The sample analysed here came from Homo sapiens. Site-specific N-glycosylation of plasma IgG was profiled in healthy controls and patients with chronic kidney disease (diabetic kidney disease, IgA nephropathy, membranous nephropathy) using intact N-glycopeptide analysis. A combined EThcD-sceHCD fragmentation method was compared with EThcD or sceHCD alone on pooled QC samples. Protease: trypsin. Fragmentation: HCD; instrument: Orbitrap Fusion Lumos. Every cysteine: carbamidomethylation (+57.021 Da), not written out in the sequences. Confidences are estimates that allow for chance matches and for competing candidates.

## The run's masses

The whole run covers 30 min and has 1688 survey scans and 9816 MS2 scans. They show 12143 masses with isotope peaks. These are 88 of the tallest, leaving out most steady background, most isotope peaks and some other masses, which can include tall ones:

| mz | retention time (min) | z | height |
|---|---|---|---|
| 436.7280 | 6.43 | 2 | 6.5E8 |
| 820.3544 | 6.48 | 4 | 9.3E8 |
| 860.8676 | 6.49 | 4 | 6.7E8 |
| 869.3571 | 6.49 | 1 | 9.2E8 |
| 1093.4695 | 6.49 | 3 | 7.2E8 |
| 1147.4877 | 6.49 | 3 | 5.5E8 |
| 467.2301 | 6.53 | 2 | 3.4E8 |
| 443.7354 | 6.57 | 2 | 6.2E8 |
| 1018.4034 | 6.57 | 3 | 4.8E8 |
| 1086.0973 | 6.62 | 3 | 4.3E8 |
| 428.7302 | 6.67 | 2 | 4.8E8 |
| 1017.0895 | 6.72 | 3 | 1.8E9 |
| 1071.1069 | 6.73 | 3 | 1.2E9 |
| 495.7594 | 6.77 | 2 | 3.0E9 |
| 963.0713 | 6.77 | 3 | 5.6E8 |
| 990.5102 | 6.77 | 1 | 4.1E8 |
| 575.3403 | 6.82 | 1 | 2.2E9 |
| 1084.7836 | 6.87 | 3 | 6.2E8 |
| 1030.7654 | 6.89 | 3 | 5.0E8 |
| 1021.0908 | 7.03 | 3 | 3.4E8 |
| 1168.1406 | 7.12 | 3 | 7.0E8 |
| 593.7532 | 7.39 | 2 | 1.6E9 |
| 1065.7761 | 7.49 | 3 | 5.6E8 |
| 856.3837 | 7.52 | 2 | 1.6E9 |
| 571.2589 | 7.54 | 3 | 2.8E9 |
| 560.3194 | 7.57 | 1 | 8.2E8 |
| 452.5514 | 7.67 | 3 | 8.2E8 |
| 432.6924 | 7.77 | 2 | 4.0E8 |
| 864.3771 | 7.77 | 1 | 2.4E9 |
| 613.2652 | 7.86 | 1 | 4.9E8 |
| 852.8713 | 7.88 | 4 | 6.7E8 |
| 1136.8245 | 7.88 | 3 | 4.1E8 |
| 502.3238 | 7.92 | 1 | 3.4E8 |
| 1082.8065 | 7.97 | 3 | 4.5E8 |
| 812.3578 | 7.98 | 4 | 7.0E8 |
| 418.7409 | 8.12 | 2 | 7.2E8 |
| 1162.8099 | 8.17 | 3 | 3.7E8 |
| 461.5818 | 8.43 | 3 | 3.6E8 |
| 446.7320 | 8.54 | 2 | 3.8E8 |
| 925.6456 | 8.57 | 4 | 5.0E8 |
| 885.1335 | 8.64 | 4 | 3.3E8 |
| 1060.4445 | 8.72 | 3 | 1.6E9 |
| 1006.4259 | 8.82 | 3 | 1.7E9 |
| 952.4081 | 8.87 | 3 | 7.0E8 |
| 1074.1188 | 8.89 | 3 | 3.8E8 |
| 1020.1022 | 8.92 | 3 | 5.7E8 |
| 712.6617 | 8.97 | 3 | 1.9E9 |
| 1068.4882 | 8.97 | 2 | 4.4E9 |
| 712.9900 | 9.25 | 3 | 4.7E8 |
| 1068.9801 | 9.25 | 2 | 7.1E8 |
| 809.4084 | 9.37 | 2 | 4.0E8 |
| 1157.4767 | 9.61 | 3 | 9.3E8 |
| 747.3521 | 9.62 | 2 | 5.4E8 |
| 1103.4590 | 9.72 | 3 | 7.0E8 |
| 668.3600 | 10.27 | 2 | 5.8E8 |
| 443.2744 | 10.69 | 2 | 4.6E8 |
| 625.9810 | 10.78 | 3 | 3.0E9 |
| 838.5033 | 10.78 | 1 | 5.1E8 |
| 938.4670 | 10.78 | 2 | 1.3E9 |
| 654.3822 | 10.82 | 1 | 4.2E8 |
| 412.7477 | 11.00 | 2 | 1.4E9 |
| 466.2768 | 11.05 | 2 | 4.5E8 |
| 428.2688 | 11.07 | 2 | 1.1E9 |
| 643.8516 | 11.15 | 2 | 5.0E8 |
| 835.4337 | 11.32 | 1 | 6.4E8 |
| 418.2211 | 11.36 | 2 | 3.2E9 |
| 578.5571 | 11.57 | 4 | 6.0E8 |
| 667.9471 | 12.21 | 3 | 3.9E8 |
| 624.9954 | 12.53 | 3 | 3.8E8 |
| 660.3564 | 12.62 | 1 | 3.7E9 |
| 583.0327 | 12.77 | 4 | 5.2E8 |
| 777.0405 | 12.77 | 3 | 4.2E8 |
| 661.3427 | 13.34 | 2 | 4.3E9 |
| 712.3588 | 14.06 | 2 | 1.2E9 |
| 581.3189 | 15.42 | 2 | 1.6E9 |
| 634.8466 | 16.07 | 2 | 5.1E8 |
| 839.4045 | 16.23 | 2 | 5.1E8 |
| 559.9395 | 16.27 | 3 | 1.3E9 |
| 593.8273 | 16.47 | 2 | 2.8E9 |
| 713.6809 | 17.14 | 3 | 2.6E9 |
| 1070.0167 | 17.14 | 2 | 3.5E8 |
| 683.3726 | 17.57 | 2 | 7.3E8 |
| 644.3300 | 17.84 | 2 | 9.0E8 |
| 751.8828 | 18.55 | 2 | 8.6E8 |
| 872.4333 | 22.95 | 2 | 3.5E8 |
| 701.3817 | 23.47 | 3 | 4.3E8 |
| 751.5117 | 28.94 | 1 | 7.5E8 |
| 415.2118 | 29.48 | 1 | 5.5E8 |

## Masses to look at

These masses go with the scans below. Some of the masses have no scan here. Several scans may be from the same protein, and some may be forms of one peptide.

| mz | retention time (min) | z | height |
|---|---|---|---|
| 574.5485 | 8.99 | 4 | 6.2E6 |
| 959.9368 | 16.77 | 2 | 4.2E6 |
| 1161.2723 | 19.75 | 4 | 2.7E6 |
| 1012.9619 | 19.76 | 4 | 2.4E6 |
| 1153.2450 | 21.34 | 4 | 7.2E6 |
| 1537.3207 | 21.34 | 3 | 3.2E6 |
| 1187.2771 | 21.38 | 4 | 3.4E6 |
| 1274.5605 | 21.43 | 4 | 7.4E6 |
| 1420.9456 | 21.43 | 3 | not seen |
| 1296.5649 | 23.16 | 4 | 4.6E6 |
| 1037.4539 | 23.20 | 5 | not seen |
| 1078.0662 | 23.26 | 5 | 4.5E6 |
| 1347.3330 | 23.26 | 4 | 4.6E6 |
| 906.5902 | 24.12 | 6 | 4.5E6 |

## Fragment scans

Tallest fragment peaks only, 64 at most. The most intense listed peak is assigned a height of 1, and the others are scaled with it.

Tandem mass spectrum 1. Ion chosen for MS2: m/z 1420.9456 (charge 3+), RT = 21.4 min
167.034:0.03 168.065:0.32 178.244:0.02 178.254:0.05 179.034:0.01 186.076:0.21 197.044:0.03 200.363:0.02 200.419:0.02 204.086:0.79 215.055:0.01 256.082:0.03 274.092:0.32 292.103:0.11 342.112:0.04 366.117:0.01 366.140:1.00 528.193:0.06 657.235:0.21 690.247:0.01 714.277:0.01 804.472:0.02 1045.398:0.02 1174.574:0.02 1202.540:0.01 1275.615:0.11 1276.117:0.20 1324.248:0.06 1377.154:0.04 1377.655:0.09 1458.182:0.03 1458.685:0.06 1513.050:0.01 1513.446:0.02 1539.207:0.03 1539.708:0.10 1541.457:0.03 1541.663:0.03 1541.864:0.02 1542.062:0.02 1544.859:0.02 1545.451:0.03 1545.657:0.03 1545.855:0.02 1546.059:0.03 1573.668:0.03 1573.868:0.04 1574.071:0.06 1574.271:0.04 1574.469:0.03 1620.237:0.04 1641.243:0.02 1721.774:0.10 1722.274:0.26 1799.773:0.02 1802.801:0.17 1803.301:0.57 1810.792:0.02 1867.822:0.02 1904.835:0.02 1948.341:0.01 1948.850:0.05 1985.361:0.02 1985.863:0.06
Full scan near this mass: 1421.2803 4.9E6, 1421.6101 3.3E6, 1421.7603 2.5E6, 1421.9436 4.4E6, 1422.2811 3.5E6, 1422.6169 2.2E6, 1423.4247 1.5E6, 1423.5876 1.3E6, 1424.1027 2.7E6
Assignment: unassigned

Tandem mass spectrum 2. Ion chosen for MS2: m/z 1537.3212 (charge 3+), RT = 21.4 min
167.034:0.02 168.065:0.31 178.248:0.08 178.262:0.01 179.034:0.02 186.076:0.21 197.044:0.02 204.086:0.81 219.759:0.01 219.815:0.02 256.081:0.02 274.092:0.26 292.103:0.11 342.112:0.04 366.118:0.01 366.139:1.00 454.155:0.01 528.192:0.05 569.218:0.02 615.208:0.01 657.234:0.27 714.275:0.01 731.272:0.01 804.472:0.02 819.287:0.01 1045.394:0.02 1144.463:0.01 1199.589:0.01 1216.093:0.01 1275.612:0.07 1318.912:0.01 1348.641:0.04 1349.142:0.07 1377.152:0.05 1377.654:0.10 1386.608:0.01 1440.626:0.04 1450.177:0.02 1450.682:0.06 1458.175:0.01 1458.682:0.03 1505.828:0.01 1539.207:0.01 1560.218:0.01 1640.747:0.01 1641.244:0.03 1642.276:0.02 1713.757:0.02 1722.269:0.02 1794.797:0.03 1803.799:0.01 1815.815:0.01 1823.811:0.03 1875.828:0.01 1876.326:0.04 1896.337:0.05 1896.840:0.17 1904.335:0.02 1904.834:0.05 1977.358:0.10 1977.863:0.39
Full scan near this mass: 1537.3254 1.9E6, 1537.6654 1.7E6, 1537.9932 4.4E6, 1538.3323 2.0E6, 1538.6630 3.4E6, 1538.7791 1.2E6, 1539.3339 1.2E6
Assignment: LAGKPTHVN(HexNAc5Hex5Fuc1NeuAc1)VSVVMAEVDGTCY (confidence 90%)
Peak identities: y2 = 342.112, y5 = 615.208, y6 = 714.275, y9 = 1045.394, y10 = 1144.463, b8 = 804.472, HexNAc-2H2O = 168.065, HexNAc-H2O = 186.076, HexNAc = 204.086, NeuAc-H2O = 274.092, NeuAc = 292.103, HexHexNAc = 366.139, Hex2HexNAc = 528.192, HexHexNAcNeuAc = 657.234, Y1 2+ = 1275.612, Y1+Fuc 2+ = 1348.641, Y2 2+ = 1377.152, Y2+Fuc 2+ = 1450.177, Y3 2+ = 1458.175, Y4 2+ = 1539.207, Y1+Fuc 2+ isotope = 1349.142, Y2 2+ isotope = 1377.654, Y2+Fuc 2+ isotope = 1450.682, Y3 2+ isotope = 1458.682

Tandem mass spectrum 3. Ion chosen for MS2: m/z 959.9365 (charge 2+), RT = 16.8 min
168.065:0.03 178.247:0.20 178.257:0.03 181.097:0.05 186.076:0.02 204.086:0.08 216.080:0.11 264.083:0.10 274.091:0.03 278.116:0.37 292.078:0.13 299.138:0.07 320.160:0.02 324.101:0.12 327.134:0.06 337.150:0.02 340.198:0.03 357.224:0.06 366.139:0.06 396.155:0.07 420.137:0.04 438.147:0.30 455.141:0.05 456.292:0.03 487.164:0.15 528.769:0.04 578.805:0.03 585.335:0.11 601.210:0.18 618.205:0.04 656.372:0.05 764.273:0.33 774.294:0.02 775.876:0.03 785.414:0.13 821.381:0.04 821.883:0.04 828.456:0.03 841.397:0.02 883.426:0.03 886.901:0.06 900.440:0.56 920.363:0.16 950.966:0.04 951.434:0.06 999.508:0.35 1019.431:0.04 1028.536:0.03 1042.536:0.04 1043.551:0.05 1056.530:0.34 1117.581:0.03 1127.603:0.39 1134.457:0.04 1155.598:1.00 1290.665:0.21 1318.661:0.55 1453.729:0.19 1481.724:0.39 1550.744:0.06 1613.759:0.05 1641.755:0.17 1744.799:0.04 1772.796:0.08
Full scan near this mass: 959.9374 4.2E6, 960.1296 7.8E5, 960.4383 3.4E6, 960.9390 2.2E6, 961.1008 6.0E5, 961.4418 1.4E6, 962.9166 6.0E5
Assignment: ISRVEAEDVGVYYCMQ (confidence 99%)
Peak identities: y2 = 278.116, y3 = 438.147, y4 = 601.210, y5 = 764.273, y7 = 920.363, y8 = 1019.431, y9 = 1134.457, b3 = 357.224, b4 = 456.292, b5 = 585.335, b6 = 656.372, b7 = 785.414, b8 = 900.440, b9 = 999.508, b10 = 1056.530, b10 2+ = 528.769, b11 = 1155.598, b12 = 1318.661, b13 = 1481.724, b14 = 1641.755, b14 2+ = 821.381, b15 = 1772.796, b15 2+ = 886.901, y3-H2O = 420.137, b3-NH3 = 340.198, a10 = 1028.536, a11 = 1127.603, a12 = 1290.665, a13 = 1453.729, a14 = 1613.759, a15 = 1744.799, internal-CM-CO = 264.083, internal-CM = 292.078, internal-YY-CO = 299.138, internal-GVY = 320.160, internal-YC = 324.101, internal-YY = 327.134, internal-YCM = 455.141, internal-YYC = 487.164, internal-YYCM = 618.205, b14 2+ isotope = 821.883

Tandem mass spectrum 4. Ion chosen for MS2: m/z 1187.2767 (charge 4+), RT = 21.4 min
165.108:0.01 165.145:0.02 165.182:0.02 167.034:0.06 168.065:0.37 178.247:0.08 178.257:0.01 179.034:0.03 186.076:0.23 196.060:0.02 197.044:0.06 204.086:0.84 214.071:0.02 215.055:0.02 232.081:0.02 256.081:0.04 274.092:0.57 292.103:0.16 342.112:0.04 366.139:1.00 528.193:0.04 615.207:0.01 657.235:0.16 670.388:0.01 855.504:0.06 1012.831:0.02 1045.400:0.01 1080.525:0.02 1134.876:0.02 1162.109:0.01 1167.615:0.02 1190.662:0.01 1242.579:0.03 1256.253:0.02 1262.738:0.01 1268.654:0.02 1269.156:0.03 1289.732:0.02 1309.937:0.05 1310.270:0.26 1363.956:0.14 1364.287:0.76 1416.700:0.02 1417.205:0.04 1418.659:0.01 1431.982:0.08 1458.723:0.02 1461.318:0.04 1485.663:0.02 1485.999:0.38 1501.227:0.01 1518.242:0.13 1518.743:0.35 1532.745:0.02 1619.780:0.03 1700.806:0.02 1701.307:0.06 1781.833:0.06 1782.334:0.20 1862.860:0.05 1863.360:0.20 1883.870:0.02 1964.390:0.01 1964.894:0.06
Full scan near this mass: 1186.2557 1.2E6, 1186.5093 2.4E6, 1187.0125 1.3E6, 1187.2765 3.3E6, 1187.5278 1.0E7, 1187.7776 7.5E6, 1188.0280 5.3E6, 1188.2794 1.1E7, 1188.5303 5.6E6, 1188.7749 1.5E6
Assignment: TIDRLAGKPTHVN(HexNAc4Hex5NeuAc1)VSVVMAEVDGTCY (confidence 90%)
Peak identities: y2 = 342.112, y5 = 615.207, y9 = 1045.400, b6 = 670.388, b8 = 855.504, b11 = 1190.662, b12 = 1289.732, HexNAc-2H2O = 168.065, HexNAc-H2O = 186.076, HexNAc = 204.086, NeuAc-H2O = 274.092, NeuAc = 292.103, HexHexNAc = 366.139, Hex2HexNAc = 528.193, HexHexNAcNeuAc = 657.235, Y0 2+ = 1416.700, Y1 2+ = 1518.242, Y2 2+ = 1619.780, Y3 2+ = 1700.806, Y4 2+ = 1781.833, Y0 2+ isotope = 1417.205, Y1 2+ isotope = 1518.743, Y3 2+ isotope = 1701.307, Y4 2+ isotope = 1782.334

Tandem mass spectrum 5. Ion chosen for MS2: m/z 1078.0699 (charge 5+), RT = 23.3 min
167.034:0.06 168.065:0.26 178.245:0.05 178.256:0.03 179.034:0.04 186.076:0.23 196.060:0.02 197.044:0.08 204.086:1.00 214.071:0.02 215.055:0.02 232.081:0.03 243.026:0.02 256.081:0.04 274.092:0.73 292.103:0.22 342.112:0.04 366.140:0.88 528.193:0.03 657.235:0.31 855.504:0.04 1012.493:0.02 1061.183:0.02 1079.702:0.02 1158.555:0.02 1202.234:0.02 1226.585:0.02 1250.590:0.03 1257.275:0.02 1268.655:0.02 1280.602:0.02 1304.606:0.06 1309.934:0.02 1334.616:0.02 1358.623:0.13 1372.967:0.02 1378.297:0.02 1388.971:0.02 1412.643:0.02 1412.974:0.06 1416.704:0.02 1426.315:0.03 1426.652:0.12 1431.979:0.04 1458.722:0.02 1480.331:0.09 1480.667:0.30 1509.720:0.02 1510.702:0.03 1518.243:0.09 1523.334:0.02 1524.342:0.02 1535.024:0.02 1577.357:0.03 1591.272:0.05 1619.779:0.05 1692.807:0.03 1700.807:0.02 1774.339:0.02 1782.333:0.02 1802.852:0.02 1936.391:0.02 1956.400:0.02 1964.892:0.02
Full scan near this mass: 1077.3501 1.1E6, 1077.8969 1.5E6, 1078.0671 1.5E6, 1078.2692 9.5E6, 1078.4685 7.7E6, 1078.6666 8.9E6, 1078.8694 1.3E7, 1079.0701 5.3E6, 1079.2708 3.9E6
Assignment: unidentified

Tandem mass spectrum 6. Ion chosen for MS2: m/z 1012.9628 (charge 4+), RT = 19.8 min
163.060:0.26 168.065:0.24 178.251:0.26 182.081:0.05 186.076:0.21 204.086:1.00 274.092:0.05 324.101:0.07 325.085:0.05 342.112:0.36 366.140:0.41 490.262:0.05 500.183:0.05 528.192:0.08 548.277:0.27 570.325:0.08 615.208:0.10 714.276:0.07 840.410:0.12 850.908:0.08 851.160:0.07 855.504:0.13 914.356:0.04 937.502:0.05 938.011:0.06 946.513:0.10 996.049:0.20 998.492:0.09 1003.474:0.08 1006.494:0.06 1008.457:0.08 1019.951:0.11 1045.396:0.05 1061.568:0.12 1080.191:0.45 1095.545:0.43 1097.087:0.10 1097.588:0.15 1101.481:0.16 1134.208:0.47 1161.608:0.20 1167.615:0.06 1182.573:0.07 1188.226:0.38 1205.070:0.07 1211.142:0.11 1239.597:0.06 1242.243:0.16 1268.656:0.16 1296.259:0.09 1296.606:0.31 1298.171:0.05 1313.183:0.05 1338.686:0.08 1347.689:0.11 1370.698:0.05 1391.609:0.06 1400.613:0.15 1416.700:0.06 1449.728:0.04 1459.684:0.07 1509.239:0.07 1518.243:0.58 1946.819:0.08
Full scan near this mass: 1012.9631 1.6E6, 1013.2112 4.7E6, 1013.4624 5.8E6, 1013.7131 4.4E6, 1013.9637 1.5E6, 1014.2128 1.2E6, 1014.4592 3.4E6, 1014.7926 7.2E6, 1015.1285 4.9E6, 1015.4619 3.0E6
Assignment: TIDRLAGKPTHVN(HexNAc2Hex5)VSVVMAEVDGTCY (confidence 90%)
Peak identities: y1 = 182.081, y2 = 342.112, y4 = 500.183, y5 = 615.208, y6 = 714.276, y8 = 914.356, y9 = 1045.396, b8 = 855.504, y2-H2O = 324.101, HexNAc-2H2O = 168.065, HexNAc-H2O = 186.076, HexNAc = 204.086, HexHexNAc = 366.140, Hex2HexNAc = 528.192, Y3 4+ = 850.908, Y2 3+ = 1080.191, Y3 3+ = 1134.208, Y4 3+ = 1188.226, Y5 3+ = 1242.243, Y0 2+ = 1416.700, Y1 2+ = 1518.243, Y3 4+ isotope = 851.160

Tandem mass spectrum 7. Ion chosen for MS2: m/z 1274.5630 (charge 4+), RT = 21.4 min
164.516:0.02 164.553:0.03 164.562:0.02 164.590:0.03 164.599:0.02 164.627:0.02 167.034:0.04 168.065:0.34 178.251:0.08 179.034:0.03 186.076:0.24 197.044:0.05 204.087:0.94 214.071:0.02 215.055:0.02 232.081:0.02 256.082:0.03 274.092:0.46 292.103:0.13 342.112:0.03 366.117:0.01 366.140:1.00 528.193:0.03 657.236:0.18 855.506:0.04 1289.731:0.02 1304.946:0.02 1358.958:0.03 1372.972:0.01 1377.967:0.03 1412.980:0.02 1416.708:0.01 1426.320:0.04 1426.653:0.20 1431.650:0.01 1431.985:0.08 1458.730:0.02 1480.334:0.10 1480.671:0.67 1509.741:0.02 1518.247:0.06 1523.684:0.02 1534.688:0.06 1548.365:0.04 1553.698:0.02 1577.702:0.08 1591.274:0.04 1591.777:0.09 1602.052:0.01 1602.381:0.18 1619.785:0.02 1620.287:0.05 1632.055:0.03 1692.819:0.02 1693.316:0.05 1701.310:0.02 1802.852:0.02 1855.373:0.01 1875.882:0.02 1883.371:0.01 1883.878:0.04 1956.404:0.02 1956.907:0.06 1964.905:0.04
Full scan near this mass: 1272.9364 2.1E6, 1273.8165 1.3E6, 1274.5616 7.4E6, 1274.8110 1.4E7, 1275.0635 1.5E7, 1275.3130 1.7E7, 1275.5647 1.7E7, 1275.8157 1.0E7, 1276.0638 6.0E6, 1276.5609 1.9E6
Assignment: unknown

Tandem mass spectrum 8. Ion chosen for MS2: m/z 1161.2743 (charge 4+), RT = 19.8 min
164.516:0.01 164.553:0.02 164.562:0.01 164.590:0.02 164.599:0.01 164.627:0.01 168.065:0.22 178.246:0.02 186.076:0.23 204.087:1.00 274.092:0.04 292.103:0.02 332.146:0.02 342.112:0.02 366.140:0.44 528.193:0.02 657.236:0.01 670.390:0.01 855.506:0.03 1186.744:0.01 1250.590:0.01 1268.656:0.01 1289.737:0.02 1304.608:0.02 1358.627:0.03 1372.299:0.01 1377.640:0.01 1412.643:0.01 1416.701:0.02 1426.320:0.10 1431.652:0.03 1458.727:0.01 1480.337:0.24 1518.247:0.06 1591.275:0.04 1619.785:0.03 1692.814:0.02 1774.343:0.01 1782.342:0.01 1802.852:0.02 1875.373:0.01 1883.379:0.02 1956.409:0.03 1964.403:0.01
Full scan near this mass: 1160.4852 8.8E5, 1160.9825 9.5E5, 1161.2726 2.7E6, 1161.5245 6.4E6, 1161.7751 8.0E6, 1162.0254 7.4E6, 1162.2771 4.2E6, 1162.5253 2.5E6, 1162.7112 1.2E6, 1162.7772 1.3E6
Assignment: unassigned

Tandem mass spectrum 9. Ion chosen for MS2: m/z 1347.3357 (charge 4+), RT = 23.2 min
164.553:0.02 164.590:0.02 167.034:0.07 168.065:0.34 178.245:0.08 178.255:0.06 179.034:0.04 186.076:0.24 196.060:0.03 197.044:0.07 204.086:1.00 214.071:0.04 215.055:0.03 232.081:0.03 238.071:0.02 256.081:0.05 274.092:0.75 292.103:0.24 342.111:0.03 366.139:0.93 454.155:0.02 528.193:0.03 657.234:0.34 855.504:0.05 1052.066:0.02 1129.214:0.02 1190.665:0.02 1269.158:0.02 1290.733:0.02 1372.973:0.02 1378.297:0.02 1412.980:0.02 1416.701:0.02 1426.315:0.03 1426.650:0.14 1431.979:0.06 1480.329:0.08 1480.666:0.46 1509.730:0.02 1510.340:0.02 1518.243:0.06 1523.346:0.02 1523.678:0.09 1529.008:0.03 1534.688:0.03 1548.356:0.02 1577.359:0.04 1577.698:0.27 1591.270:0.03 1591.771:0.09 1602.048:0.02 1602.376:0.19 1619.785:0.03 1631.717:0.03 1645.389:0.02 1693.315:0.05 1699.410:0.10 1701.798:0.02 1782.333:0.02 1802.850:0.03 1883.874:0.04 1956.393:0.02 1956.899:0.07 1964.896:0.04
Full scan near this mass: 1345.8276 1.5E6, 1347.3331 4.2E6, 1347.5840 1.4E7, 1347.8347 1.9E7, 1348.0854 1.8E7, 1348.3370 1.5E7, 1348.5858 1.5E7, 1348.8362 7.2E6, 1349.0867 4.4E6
Assignment: unassigned

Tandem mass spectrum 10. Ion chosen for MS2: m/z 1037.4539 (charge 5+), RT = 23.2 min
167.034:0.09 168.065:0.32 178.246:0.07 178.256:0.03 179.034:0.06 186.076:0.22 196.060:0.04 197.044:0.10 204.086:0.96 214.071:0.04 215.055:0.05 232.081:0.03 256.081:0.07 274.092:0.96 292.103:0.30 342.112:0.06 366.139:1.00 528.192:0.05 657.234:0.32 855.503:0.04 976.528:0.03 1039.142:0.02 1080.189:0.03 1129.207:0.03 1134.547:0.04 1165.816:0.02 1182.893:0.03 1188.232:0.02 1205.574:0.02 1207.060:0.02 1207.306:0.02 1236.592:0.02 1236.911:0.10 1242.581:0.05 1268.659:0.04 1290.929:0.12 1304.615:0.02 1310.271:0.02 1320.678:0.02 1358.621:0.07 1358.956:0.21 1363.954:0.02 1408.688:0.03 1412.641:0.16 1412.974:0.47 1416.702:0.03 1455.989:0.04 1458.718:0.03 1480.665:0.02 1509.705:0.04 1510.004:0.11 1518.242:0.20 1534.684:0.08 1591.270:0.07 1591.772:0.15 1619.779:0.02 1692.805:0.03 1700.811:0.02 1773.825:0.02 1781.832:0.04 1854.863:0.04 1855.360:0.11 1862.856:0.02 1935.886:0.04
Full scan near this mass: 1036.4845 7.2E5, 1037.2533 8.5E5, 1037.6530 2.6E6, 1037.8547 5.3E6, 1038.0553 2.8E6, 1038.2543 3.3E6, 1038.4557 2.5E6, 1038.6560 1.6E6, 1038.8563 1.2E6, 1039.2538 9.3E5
Assignment: unidentified

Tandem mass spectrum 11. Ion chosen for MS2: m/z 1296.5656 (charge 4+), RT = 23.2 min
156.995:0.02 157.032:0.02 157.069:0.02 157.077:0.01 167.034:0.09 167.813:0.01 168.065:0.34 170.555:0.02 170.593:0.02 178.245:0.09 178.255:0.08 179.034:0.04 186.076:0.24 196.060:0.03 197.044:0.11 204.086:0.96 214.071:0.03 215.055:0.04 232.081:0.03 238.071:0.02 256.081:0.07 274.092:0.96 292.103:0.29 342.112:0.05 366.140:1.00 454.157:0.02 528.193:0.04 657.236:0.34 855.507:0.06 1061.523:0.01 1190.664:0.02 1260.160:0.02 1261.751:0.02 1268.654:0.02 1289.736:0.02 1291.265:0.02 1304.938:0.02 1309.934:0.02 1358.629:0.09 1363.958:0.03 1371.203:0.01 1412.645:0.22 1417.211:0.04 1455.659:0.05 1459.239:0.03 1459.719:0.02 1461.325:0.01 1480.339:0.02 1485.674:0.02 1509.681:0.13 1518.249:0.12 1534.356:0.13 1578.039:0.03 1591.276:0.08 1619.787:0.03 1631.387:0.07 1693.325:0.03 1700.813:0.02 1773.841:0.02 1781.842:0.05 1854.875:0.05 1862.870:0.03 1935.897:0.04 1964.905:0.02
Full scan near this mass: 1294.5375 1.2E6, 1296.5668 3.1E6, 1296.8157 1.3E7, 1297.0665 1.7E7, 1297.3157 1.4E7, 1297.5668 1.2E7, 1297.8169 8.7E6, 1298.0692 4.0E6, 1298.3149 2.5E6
Assignment: no confident match

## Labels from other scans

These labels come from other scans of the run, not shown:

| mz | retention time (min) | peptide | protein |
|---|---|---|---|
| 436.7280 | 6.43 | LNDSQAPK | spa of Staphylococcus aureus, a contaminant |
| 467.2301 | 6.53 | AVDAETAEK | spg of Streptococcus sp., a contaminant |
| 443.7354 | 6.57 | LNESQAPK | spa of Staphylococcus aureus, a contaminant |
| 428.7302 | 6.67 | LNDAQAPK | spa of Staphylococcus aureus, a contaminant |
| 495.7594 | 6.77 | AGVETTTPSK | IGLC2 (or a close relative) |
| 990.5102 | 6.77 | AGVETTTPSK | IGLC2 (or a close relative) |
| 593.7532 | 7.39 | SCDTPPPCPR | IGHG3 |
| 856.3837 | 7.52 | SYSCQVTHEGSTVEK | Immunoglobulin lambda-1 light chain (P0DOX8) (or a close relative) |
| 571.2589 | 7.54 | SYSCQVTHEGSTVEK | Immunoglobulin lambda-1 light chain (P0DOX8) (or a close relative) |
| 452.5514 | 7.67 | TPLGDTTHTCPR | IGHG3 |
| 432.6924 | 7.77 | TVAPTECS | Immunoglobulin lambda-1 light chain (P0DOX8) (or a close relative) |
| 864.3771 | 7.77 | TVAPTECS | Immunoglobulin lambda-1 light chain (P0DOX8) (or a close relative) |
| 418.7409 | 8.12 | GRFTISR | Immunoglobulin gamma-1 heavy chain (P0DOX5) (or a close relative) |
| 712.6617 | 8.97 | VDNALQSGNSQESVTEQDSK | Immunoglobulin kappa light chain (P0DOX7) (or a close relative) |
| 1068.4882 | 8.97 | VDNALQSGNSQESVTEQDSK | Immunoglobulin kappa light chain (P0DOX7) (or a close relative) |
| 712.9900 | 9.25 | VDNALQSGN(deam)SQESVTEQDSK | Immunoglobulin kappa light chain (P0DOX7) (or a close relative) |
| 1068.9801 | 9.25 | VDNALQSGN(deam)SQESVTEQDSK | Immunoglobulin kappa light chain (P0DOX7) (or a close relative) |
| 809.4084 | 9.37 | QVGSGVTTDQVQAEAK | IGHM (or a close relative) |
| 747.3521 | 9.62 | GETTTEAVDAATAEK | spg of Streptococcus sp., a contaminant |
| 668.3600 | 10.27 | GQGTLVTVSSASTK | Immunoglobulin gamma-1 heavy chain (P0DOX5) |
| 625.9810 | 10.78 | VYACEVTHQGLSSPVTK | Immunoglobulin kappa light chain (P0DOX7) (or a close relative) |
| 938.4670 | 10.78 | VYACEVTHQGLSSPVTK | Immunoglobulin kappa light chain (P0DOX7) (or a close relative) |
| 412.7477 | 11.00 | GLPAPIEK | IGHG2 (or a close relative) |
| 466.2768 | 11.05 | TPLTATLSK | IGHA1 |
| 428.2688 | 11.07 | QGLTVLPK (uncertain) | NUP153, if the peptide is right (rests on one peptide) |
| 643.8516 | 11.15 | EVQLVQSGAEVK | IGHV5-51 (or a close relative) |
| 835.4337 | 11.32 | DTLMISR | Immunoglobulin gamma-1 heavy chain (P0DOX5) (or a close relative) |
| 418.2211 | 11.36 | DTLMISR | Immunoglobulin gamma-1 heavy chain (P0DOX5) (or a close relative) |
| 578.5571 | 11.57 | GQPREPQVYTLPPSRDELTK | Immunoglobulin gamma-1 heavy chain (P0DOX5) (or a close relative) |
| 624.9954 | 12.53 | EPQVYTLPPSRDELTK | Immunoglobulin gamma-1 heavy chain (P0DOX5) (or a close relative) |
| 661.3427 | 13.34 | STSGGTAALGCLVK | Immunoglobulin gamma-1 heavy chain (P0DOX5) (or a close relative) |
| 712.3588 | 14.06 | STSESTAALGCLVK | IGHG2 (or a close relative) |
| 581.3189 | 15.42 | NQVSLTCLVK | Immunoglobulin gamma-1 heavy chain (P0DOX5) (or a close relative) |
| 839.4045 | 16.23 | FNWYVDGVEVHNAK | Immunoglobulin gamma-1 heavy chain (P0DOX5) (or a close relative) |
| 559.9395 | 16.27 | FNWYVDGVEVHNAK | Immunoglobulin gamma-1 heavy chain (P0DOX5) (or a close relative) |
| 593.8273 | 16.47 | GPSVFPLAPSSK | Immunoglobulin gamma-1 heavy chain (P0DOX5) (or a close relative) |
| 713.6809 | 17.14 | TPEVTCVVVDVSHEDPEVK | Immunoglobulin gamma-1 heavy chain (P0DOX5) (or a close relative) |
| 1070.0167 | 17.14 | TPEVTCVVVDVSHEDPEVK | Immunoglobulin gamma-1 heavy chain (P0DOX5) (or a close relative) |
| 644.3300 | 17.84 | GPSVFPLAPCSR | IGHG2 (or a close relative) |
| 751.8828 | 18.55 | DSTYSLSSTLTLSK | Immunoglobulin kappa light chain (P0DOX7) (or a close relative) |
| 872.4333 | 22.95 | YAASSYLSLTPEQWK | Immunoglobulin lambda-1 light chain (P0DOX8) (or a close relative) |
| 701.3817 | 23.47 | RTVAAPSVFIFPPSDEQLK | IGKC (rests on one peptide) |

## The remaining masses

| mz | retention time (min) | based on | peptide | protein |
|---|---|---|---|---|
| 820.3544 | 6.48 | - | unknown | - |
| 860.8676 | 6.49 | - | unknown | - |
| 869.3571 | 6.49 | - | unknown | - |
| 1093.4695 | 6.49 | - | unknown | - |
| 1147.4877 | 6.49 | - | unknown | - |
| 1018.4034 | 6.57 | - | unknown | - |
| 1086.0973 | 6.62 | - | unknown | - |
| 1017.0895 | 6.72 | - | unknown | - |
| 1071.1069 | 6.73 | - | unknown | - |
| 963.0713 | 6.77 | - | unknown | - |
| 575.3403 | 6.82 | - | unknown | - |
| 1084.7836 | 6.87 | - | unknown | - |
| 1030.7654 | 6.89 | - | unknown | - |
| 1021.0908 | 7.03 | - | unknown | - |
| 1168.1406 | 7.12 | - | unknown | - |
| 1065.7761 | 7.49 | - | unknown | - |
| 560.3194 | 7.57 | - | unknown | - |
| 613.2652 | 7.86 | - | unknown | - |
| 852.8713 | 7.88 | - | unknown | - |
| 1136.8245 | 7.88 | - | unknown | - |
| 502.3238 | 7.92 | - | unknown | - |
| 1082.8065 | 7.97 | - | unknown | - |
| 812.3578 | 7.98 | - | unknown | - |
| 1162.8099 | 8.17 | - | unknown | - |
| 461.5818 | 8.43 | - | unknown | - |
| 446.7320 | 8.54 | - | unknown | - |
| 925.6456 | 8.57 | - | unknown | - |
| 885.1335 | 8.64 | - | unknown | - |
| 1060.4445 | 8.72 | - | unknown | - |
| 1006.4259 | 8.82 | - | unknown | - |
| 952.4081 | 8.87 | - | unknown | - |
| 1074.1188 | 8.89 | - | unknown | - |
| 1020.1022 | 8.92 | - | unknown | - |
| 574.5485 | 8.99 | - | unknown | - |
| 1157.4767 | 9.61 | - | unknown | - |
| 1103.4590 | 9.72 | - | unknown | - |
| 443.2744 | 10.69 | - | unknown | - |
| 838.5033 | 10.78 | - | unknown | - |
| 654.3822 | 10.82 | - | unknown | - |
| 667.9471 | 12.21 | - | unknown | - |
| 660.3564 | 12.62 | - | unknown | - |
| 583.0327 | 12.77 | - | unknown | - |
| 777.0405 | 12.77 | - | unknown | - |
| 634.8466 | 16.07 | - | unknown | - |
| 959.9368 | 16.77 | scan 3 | ISRVEAEDVGVYYCMQ | IGKV2-30 (or a close relative) |
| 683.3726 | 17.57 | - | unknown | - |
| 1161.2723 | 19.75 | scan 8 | unknown | - |
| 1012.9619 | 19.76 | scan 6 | TIDRLAGKPTHVN(HexNAc2Hex5)VSVVMAEVDGTCY | IGHA1 |
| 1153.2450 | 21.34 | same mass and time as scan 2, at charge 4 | LAGKPTHVN(HexNAc5Hex5Fuc1NeuAc1)VSVVMAEVDGTCY | IGHA1 |
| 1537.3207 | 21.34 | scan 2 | LAGKPTHVN(HexNAc5Hex5Fuc1NeuAc1)VSVVMAEVDGTCY | IGHA1 |
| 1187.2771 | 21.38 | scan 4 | TIDRLAGKPTHVN(HexNAc4Hex5NeuAc1)VSVVMAEVDGTCY | IGHA1 |
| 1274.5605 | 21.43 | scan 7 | unknown | - |
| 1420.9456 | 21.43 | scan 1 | unknown | - |
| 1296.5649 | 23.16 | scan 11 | unknown | - |
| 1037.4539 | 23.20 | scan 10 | unknown | - |
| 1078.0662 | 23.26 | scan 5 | unknown | - |
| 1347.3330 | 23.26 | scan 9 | unknown | - |
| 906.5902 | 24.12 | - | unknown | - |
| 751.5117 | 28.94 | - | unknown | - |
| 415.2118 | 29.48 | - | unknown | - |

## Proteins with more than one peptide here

- Scans 2, 4 and 6: 2 peptides of Isoform 1 of Immunoglobulin heavy constant alpha 1 (IGHA1, P01876-1). These scans cover residues 328-353 of its 353 residues.